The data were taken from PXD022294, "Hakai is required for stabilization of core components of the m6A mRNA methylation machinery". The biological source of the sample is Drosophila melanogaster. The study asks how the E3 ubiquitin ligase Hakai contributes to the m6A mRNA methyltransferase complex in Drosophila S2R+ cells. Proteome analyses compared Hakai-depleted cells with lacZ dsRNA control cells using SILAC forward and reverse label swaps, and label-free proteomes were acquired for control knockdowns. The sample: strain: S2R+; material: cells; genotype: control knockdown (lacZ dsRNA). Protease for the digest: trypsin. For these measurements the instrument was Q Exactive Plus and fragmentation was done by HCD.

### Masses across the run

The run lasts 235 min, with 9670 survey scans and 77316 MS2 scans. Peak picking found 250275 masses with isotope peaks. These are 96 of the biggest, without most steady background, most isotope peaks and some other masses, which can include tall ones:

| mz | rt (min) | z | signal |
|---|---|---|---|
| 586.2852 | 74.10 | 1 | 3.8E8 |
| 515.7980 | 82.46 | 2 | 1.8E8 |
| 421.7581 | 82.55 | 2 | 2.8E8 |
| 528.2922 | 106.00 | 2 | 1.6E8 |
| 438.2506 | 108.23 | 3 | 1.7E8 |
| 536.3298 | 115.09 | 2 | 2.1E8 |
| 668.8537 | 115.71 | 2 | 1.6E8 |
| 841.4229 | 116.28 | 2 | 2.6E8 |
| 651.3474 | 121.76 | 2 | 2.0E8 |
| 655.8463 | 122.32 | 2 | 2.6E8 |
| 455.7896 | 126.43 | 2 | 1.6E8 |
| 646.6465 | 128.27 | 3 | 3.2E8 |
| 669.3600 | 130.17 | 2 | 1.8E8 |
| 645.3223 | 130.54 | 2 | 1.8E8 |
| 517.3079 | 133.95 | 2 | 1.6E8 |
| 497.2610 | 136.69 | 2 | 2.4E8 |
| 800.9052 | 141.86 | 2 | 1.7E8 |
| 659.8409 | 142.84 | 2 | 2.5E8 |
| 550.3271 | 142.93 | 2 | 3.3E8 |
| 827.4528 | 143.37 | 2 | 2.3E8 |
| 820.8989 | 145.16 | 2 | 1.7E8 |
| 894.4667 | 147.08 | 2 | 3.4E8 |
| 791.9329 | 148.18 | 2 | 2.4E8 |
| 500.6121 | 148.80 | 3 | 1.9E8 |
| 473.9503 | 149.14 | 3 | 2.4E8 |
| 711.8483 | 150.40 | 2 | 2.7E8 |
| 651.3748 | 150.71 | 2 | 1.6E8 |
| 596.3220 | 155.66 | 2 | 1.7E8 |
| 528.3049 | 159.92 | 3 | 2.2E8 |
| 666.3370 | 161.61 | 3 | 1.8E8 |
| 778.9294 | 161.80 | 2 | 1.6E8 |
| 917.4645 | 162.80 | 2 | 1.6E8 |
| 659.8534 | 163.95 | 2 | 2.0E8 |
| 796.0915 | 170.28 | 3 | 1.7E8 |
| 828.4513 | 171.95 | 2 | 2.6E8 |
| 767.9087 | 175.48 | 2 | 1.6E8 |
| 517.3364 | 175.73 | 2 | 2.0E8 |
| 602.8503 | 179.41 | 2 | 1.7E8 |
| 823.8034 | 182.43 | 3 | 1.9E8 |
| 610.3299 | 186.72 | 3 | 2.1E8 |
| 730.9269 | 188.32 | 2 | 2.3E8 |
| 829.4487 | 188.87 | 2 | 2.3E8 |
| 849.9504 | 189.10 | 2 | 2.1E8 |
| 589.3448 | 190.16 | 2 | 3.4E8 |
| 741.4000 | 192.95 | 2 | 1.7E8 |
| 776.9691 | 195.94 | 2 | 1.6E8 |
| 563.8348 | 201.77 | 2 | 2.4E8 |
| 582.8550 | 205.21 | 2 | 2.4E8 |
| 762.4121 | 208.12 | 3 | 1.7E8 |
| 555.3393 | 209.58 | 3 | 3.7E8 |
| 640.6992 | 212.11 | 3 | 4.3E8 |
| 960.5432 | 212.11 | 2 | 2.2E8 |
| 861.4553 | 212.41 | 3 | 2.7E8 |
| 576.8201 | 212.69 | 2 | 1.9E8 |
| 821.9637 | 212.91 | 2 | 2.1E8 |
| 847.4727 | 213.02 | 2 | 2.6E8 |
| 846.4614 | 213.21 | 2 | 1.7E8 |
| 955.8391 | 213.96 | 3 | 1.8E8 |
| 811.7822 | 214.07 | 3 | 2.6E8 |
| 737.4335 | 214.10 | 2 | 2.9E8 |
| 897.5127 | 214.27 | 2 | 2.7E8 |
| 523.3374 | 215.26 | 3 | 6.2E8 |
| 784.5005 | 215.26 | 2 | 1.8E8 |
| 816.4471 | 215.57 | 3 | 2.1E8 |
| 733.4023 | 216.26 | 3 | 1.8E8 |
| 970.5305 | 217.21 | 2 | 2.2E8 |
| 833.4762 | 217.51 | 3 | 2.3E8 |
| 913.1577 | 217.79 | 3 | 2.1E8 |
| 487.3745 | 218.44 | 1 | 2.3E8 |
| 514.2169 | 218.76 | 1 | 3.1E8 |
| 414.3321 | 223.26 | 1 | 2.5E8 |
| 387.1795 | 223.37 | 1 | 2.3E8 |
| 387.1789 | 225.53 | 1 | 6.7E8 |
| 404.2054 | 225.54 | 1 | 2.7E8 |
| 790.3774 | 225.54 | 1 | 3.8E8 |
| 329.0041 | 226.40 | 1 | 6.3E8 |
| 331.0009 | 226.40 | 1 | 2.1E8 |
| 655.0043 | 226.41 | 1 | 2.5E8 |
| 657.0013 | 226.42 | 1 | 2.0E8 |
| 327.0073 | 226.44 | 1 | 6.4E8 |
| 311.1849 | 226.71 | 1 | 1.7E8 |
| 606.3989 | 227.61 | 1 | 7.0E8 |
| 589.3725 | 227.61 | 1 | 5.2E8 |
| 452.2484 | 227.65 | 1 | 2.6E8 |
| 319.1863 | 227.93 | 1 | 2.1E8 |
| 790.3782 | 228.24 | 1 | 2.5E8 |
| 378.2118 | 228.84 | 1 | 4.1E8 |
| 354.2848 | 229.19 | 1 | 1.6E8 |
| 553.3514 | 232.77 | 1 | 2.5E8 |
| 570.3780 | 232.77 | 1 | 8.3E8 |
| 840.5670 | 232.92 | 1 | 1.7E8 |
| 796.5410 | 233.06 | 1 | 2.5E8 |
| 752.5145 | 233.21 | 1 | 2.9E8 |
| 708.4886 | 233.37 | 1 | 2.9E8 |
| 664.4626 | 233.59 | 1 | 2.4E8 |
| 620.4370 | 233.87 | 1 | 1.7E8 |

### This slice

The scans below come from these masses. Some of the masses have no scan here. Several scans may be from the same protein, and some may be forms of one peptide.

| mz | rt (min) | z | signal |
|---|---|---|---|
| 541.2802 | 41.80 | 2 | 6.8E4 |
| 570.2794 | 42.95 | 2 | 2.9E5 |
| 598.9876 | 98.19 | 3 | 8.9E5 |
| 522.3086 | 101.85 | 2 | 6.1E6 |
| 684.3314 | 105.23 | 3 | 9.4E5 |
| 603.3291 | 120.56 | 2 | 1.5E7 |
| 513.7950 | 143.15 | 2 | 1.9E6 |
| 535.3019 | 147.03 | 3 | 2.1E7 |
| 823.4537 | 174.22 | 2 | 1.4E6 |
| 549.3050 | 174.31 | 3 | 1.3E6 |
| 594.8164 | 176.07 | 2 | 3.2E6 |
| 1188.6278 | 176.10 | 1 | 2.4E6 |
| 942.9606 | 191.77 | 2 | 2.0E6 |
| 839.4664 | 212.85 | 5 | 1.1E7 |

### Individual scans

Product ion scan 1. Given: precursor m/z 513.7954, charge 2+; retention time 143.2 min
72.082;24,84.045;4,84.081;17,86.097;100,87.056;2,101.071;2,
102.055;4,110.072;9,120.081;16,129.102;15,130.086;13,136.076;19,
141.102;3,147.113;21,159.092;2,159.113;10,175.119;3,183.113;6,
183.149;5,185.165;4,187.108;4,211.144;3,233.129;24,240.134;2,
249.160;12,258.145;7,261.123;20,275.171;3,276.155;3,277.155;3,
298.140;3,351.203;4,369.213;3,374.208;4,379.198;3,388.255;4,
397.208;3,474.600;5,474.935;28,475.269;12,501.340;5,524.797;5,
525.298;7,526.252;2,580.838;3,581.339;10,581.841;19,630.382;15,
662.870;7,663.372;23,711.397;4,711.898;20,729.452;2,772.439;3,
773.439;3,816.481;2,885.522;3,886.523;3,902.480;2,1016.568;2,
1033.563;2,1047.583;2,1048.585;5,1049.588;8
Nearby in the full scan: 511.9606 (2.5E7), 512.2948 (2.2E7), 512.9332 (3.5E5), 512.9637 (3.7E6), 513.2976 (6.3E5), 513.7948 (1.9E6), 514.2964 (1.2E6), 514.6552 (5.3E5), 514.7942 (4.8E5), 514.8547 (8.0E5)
Marked peaks: immonium V = 72.082; a1 = 84.045; immonium K-NH3 = 84.081; immonium L/I = 86.097; immonium Q = 101.071; immonium E = 102.055; y1-H2O = 129.102; y1-NH3 = 130.086; y1 = 147.113; a2 = 183.113; y2-NH3 = 258.145; y2 = 275.171; b3 = 298.140; a4 = 369.213; b4-H2O = 379.198; y3 = 388.255; b4 = 397.208; y4 = 501.340; b5 = 526.252; y5 = 630.382; y6 = 729.452; y7 = 816.481
Rank 1: (pyro)-QVSVEILQK
Est. probability: 0.99
From: C11.1, isoform A (c11.1, Q9W350)

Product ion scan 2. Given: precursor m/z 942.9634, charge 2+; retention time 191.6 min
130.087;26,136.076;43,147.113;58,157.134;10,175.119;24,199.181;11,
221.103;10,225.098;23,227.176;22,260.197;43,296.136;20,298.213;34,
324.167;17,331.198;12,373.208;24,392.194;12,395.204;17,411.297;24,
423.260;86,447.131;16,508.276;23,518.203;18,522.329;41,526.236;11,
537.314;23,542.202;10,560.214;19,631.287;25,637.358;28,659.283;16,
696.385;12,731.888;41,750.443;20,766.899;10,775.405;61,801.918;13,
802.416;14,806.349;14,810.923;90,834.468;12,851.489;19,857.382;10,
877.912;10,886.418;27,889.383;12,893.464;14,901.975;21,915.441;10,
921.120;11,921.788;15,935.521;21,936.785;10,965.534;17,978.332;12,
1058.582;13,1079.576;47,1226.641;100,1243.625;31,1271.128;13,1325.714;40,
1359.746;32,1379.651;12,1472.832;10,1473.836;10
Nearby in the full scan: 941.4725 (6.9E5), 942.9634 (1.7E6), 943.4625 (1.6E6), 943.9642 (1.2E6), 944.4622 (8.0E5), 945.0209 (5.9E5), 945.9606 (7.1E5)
Marked peaks: y1-NH3 = 130.087; immonium Y = 136.076; y1 = 147.113; int SH = 225.098; y2 = 260.197; int ASH = 296.136; int SHV = 324.167; int ASHV = 395.204; y3 = 423.260; int C(triox)ASH = 447.131; y4 = 522.329; b5-H2O = 542.202; b5 = 560.214; a6 = 631.287; y5 = 637.358; b6 = 659.283; y12(2+) = 731.888; y6 = 750.443; y13-NH3(2+) = 766.899; y13(2+) = 775.405; y14-H2O(2+) = 801.918; y14-NH3(2+) = 802.416; b7 = 806.349; y14(2+) = 810.923; y7-NH3 = 834.468; y7 = 851.489; y15-NH3(2+) = 877.912; y15(2+) = 886.418; y8 = 965.534; y9 = 1079.576; y10 = 1226.641; y11 = 1325.714
Rank 1: IC(triox)ASHVFNNTLDVYIK
Est. probability: 0.90
From: C11.1, isoform A (c11.1, Q9W350)

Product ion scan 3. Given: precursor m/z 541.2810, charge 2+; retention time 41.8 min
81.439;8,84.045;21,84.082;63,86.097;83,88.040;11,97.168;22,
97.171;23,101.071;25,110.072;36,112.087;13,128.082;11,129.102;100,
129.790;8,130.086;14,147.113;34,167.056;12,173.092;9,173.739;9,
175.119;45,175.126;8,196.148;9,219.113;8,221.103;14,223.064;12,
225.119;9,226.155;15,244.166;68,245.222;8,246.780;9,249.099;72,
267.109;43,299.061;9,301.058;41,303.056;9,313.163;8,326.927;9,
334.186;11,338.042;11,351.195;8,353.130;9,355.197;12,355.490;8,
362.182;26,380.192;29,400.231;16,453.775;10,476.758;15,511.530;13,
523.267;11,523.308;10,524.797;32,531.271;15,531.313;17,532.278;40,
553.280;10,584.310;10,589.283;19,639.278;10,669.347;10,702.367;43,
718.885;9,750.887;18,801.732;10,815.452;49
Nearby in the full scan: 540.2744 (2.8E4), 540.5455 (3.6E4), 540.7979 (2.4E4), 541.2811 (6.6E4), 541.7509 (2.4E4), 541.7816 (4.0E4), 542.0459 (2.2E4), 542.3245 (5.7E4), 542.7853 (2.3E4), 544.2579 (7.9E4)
Marked peaks: immonium E-H2O = 84.045; immonium K-NH3 = 84.082; immonium L/I = 86.097; immonium D = 88.040; immonium H = 110.072; y1-H2O = 129.102; y1-NH3 = 130.086; y1 = 147.113; y2-H2O = 226.155; y2 = 244.166; b2-H2O = 249.099; b2 = 267.109; y3-H2O = 355.197; b3-H2O = 362.182; b3 = 380.192; y8(2+) = 476.758; precursor-H2O(2+) = 532.278; y5 = 589.283; y6 = 702.367; y7 = 815.452
Rank 1: EHIITDEPK
Est. probability: 0.99
From: C11.1, isoform A (c11.1, Q9W350)

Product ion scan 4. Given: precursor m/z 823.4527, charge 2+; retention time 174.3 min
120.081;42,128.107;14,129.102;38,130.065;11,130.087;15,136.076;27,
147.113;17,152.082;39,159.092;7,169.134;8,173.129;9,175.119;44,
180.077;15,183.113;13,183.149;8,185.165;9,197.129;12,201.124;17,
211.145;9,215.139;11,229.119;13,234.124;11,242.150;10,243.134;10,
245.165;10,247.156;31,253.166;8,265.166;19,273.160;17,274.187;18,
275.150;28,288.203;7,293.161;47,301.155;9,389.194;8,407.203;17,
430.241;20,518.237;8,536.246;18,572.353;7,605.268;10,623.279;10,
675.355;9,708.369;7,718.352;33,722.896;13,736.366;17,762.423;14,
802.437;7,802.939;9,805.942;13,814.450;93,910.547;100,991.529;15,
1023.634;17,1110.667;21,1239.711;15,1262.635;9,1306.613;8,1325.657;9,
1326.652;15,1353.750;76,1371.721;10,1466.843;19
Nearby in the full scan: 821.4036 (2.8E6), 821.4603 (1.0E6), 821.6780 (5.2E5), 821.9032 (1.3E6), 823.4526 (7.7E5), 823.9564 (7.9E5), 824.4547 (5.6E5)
Marked peaks: a1 = 152.082; int SL-CO = 173.129; y1 = 175.119; b1 = 180.077; int SL-H2O = 183.113; int LP-CO = 183.149; int SL = 201.124; int LP = 211.145; int QL = 242.150; a2 = 265.166; y2 = 274.187; b2-H2O = 275.150; b2 = 293.161; b3-H2O = 389.194; b3 = 407.203; b4-H2O = 518.237; b4 = 536.246; y5 = 572.353; b5-H2O = 605.268; b5 = 623.279; a6 = 708.369; b6-H2O = 718.352; b6 = 736.366; precursor-H2O(2+) = 814.450; y8 = 910.547; y9 = 1023.634; y10 = 1110.667; y11 = 1239.711; y12 = 1353.750; y13 = 1466.843
Rank 1: (ac)-HLNESLPQLNALVR
Est. probability: 0.85
From: C11.1, isoform A (c11.1, Q9W350)

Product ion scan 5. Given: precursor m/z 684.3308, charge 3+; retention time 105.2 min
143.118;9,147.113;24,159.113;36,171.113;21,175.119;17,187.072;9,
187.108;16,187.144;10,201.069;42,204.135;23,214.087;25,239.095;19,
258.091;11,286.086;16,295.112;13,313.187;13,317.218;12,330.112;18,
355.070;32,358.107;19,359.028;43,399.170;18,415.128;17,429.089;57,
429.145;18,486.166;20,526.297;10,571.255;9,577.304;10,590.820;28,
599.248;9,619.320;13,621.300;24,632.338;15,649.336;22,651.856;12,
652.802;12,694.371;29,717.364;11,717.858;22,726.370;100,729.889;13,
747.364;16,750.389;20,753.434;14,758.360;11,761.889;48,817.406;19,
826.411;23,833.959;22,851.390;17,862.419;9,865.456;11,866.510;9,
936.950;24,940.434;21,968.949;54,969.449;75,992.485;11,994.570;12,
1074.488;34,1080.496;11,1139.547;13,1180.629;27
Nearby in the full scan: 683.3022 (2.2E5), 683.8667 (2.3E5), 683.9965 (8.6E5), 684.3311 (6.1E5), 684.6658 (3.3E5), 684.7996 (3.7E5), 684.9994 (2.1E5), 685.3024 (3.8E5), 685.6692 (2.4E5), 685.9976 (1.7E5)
Marked peaks: a2 = 143.118; y1 = 147.113; y3(2+) = 159.113; b2 = 171.113; y2-NH3 = 187.108; y2 = 204.135; int PSK = 313.187; y3 = 317.218; b3 = 399.170; int GC(nem)E = 415.128; int C(nem)EA = 429.145; int GC(nem)EA = 486.166; a5 = 571.255; b5 = 599.248; y6 = 649.336; y13-CH4SO(2+) = 694.371; y13-H2O(2+) = 717.364; y13-NH3(2+) = 717.858; y13(2+) = 726.370; y14-CH4SO(2+) = 729.889; y7 = 750.389; y14(2+) = 761.889; y15-H2O(2+) = 817.406; y15(2+) = 826.411; y17-CH4SO(2+) = 936.950; y16(2+) = 940.434; y17(2+) = 968.949; y17(2+)+i = 969.449; y9 = 992.485; y10 = 1139.547
Rank 1: IGC(nem)EAPSKFNQTGQM(ox)LGK picked at isotope +1
Est. probability: 0.99
From: C11.1, isoform A (c11.1, Q9W350)

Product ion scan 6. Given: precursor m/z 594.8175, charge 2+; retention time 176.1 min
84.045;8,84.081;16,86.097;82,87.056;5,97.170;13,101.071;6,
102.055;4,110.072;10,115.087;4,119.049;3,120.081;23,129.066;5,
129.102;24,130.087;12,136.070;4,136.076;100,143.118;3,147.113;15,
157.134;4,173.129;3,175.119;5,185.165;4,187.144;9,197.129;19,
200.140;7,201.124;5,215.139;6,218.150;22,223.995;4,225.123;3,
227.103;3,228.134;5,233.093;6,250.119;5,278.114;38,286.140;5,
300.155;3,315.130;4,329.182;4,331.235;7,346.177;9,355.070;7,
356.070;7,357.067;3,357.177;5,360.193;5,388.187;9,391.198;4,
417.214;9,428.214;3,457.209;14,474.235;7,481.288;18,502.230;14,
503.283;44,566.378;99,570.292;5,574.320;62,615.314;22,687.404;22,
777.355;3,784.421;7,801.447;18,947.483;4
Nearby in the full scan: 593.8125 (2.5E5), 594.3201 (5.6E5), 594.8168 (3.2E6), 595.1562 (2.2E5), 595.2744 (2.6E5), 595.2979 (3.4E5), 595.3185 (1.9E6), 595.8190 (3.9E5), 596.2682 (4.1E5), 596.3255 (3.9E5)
Marked peaks: a1 = 84.045; immonium K-NH3 = 84.081; immonium L/I = 86.097; immonium N = 87.056; immonium Q = 101.071; int AG = 129.066; y1-H2O = 129.102; y1-NH3 = 130.087; immonium Y = 136.076; y1 = 147.113; a2 = 197.129; y2-H2O = 200.140; y2-NH3 = 201.124; y2 = 218.150; b2 = 225.123; int NL = 228.134; int YN-CO = 250.119; int YN = 278.114; int GDI = 286.140; int DIA = 300.155; y3 = 331.235; int LAGD = 357.177; a3 = 360.193; b3 = 388.187; int IYN = 391.198; a4 = 474.235; b4 = 502.230; y5 = 503.283; y6 = 574.320; b5 = 615.314; y7 = 687.404; y8-NH3 = 784.421; y8 = 801.447; y9-NH3 = 947.483
Rank 1: (pyro)-QIYNLAGDIAK
Est. probability: 0.99
From: C11.1, isoform A (c11.1, Q9W350)

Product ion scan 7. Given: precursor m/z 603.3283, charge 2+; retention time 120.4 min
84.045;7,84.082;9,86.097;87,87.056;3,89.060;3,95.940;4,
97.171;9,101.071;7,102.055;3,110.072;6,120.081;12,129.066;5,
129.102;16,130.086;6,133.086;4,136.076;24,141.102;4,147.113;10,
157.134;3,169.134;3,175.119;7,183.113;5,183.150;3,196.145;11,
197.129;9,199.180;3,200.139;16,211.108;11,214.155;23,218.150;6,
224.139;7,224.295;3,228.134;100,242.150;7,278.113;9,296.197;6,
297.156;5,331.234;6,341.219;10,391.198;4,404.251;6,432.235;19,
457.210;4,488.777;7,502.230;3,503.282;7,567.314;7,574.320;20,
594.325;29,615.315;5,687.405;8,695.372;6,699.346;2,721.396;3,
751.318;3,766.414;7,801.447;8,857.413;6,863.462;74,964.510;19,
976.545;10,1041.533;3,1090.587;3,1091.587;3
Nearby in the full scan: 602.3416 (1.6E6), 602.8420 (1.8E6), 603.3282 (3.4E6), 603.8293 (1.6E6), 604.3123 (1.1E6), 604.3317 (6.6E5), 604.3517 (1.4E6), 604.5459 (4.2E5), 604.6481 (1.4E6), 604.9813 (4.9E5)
Relative to scan 6, the neutral mass is about 17.02 Da heavier. Shared peaks include that scan's y1, y2, y3, y5, y6, y7 and y8. Moved by the same mass: that scan's b2 to 242.150.
Marked peaks: immonium Q-NH3 = 84.045; immonium K-NH3 = 84.082; immonium L/I = 86.097; immonium N = 87.056; a1 = 101.071; y1-H2O = 129.102; y1-NH3 = 130.086; immonium Y = 136.076; y1 = 147.113; y2-H2O = 200.139; a2 = 214.155; y2 = 218.150; b2-H2O = 224.139; b2 = 242.150; y3 = 331.234; int IYN = 391.198; b4-NH3 = 502.230; y5 = 503.282; y6 = 574.320; precursor-H2O(2+) = 594.325; b5-NH3 = 615.315; y7 = 687.405; y8 = 801.447; b8-H2O = 857.413; y9 = 964.510; b10-H2O = 1041.533
Rank 1: QIYNLAGDIAK
Est. probability: 0.99
From: C11.1, isoform A (c11.1, Q9W350)

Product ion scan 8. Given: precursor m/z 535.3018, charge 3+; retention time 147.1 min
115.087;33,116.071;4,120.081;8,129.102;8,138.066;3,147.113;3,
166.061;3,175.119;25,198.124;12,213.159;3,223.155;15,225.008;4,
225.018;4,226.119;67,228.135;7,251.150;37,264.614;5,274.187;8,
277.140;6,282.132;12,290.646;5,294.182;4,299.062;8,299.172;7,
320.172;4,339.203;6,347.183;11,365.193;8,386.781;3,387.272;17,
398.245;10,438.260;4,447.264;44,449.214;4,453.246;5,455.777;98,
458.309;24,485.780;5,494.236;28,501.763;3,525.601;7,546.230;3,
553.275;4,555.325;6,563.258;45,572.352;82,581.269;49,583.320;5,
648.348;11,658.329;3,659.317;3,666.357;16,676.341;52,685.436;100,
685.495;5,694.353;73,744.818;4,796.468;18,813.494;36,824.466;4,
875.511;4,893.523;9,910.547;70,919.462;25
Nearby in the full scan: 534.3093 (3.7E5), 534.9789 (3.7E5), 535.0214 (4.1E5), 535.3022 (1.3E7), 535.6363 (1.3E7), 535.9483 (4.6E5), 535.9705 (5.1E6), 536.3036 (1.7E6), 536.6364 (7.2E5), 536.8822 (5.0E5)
Relative to scan 4, this peptide measures about 42.01 Da lighter. Recurring here: scan 4's y1, y2, y5 and y8. Moved by the same mass: scan 4's b2 to 251.150, b3 to 365.193, b4 to 494.236, b5 to 581.269, b6 to 694.353.
Marked peaks: y1 = 175.119; int PQ-CO = 198.124; int LV = 213.159; a2 = 223.155; int PQ = 226.119; int LN = 228.135; b2 = 251.150; y2 = 274.187; b5-H2O(2+) = 282.132; int LNA = 299.172; int LPQ = 339.203; b3-H2O = 347.183; b3 = 365.193; y3 = 387.272; y8-NH3(2+) = 447.264; int PQLN = 453.246; y8(2+) = 455.777; y4 = 458.309; b4 = 494.236; a5 = 553.275; y5-NH3 = 555.325; b5-H2O = 563.258; y5 = 572.352; b5 = 581.269; a6 = 666.357; b6-H2O = 676.341; y6 = 685.436; b6 = 694.353; y7-NH3 = 796.468; y7 = 813.494; y8-NH3 = 893.523; y8 = 910.547; b8 = 919.462
Rank 1: HLNESLPQLNALVR
Est. probability: 0.99
From: C11.1, isoform A (c11.1, Q9W350)

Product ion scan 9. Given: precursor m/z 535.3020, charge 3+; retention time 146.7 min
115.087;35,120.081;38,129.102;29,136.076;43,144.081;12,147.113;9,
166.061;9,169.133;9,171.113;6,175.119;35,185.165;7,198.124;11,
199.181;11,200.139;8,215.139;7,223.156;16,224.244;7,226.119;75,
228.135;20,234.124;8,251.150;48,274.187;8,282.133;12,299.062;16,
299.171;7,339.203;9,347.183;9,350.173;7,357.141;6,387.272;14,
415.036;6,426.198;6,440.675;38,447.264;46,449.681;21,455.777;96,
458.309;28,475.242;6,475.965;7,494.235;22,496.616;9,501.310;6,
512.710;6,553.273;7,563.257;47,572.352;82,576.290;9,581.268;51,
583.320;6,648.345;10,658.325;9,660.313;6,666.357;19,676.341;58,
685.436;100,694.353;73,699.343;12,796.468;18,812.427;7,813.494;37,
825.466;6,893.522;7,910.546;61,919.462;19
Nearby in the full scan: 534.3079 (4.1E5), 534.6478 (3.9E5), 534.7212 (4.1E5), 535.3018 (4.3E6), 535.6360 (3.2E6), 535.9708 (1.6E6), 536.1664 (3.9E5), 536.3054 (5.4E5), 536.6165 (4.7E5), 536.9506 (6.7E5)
Same precursor as scan 8 and at about the same time. The peaks in common include that scan's y2, y3, y4, y5, y6, y7, y8 and y8(2+).
Marked peaks: y1 = 175.119; int PQ-CO = 198.124; int LN-CO = 200.139; a2 = 223.156; int PQ = 226.119; int LN = 228.135; b2 = 251.150; y2 = 274.187; b5-H2O(2+) = 282.133; int LNA = 299.171; int LPQ = 339.203; b3-H2O = 347.183; y3 = 387.272; y8-NH3(2+) = 447.264; y8(2+) = 455.777; y4 = 458.309; b4 = 494.235; a5 = 553.273; b5-H2O = 563.257; y5 = 572.352; b5 = 581.268; a6 = 666.357; b6-H2O = 676.341; y6 = 685.436; b6 = 694.353; y7-NH3 = 796.468; y7 = 813.494; y8-NH3 = 893.522; y8 = 910.546; b8 = 919.462
Rank 1: HLNESLPQLNALVR
Est. probability: 0.99
From: C11.1, isoform A (c11.1, Q9W350)

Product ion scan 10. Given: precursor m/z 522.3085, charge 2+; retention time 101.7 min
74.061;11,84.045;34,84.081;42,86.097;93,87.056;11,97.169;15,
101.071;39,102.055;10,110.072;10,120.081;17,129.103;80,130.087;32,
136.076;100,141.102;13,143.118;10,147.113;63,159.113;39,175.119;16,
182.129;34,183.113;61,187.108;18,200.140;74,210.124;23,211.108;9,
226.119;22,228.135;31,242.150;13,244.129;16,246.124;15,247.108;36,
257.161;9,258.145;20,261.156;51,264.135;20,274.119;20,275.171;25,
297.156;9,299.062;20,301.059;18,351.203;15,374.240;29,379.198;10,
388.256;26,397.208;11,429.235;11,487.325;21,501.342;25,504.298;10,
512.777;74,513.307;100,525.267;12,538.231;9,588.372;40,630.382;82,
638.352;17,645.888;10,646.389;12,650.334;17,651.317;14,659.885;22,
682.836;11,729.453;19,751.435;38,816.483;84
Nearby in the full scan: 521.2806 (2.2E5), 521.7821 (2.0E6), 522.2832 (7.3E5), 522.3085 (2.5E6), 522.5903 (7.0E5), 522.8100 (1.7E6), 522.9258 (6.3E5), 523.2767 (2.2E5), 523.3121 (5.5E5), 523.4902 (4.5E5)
Compared with scan 1, this peptide measures about 17.03 Da heavier. The peaks in common include that scan's y1, y2, y3, y4, y5, y6 and y7.
Marked peaks: immonium E-H2O = 84.045; immonium K-NH3 = 84.081; immonium L/I = 86.097; a1 = 101.071; immonium E = 102.055; y1-H2O = 129.103; y1-NH3 = 130.087; y1 = 147.113; int VS-CO = 159.113; int VS = 187.108; a2 = 200.140; b2-H2O = 210.124; b2-NH3 = 211.108; b2 = 228.135; int LQ = 242.150; y2-H2O = 257.161; y2-NH3 = 258.145; y2 = 275.171; b3-H2O = 297.156; y3 = 388.256; b4-NH3 = 397.208; int SVEI = 429.235; y4 = 501.342; precursor-H2O(2+) = 513.307; b5-H2O = 525.267; y5 = 630.382; b6-H2O = 638.352; y6 = 729.453; b7-H2O = 751.435; y7 = 816.483
Rank 1: QVSVEILQK
Est. probability: 0.99
From: C11.1, isoform A (c11.1, Q9W350)

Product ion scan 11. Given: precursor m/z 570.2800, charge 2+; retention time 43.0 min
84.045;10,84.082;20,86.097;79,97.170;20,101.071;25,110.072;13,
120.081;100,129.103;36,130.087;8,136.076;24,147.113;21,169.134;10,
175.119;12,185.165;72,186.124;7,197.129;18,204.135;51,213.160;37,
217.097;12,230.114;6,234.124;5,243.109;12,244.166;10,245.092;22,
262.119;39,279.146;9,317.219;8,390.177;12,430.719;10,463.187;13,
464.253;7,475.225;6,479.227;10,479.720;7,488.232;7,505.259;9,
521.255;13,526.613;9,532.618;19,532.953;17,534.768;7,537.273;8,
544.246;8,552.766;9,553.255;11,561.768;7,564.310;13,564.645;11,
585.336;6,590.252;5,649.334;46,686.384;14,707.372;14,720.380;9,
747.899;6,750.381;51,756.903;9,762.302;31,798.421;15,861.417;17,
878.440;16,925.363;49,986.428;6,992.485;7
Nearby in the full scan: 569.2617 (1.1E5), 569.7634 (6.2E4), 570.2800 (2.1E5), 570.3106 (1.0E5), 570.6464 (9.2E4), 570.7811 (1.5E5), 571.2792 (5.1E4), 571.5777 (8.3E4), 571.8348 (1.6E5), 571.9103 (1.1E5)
Marked peaks: immonium Q-NH3 = 84.045; immonium K-NH3 = 84.082; immonium L/I = 86.097; immonium Q = 101.071; immonium F = 120.081; y1-H2O = 129.103; y1-NH3 = 130.087; y1 = 147.113; y2-H2O = 186.124; y2 = 204.135; int QT = 230.114; a2 = 234.124; int NQ = 243.109; b2-NH3 = 245.092; b2 = 262.119; y3 = 317.219; b3 = 390.177; y8-H2O(2+) = 430.719; y4 = 464.253; y9-NH3(2+) = 488.232; precursor-NH3(2+) = 561.768; y6-CH4SO = 585.336; y6 = 649.334; y7-CH4SO = 686.384; y7 = 750.381; y8-NH3 = 861.417; y8 = 878.440; y9 = 992.485
Rank 1: FNQTGQM(ox)LGK
Est. probability: 0.99
From: C11.1, isoform A (c11.1, Q9W350)

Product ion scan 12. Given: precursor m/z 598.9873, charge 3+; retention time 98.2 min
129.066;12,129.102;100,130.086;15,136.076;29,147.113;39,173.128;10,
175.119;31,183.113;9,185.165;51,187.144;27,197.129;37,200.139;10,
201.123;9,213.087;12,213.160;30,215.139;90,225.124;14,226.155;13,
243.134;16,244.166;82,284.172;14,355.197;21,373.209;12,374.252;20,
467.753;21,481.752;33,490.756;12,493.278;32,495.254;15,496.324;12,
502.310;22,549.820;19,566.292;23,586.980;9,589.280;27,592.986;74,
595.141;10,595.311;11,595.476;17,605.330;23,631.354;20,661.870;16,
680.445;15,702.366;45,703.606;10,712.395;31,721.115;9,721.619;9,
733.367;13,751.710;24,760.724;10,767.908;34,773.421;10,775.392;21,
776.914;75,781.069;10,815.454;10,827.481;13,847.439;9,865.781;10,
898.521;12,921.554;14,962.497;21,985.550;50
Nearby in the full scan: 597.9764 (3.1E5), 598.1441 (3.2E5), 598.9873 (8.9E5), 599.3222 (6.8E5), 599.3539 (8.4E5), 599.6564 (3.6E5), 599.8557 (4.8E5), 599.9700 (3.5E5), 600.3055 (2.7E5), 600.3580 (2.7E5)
Relative to scan 3, this peptide measures about 713.39 Da heavier. Shared peaks include scan 3's y1, y2, y5, y6 and y7.
Marked peaks: y1-H2O = 129.102; y1-NH3 = 130.086; y1 = 147.113; a2 = 215.139; b2-H2O = 225.124; y2-H2O = 226.155; b2 = 243.134; y2 = 244.166; y3-H2O = 355.197; y3 = 373.209; y8-H2O(2+) = 467.753; b8-H2O(2+) = 481.752; b8(2+) = 490.756; int EHII = 493.278; y5 = 589.280; precursor-H2O(3+) = 592.986; y10(2+) = 605.330; y11(2+) = 661.870; y6 = 702.366; y12(2+) = 712.395; y13-H2O(2+) = 767.908; y13(2+) = 776.914; y7 = 815.454; b8-H2O = 962.497
Rank 1: EIETIKEHIITDEPK
Est. probability: 0.99
From: C11.1, isoform A (c11.1, Q9W350)
Likely interfering peptide: VLSAM(ox)AIIVHK, 2+, precursor 599.35. Ions: b2 = 213.160; y2 = 284.172; y4 = 496.324; y6 = 680.445; y7 = 827.481; y8 = 898.521; y9 = 985.550

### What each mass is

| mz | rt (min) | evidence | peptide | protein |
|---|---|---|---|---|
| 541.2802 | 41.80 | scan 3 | EHIITDEPK | c11.1 |
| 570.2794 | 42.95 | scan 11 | FNQTGQM(ox)LGK | c11.1 |
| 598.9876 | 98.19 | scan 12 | EIETIKEHIITDEPK | c11.1 |
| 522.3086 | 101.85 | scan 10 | QVSVEILQK | c11.1 |
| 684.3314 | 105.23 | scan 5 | IGC(nem)EAPSKFNQTGQM(ox)LGK picked at isotope +1 | c11.1 |
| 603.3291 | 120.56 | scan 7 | QIYNLAGDIAK | c11.1 |
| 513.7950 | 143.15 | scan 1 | (pyro)-QVSVEILQK | c11.1 |
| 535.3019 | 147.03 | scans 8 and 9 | HLNESLPQLNALVR | c11.1 |
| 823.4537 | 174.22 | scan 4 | (ac)-HLNESLPQLNALVR | c11.1 |
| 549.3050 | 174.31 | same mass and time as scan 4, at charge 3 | (ac)-HLNESLPQLNALVR | c11.1 |
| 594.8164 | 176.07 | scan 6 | (pyro)-QIYNLAGDIAK | c11.1 |
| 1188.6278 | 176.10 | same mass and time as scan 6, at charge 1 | (pyro)-QIYNLAGDIAK | c11.1 |
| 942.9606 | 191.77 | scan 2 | IC(triox)ASHVFNNTLDVYIK | c11.1 |
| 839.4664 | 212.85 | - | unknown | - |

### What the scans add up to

- Scans 1, 2, 3, 4, 5, 6, 7, 8, 9, 10, 11 and 12: 8 peptides of C11.1, isoform A (c11.1, Q9W350). These scans cover residues 970-983, 1015-1030, 1034-1051, 1065-1073 and 1098-1123 of its 1742 residues.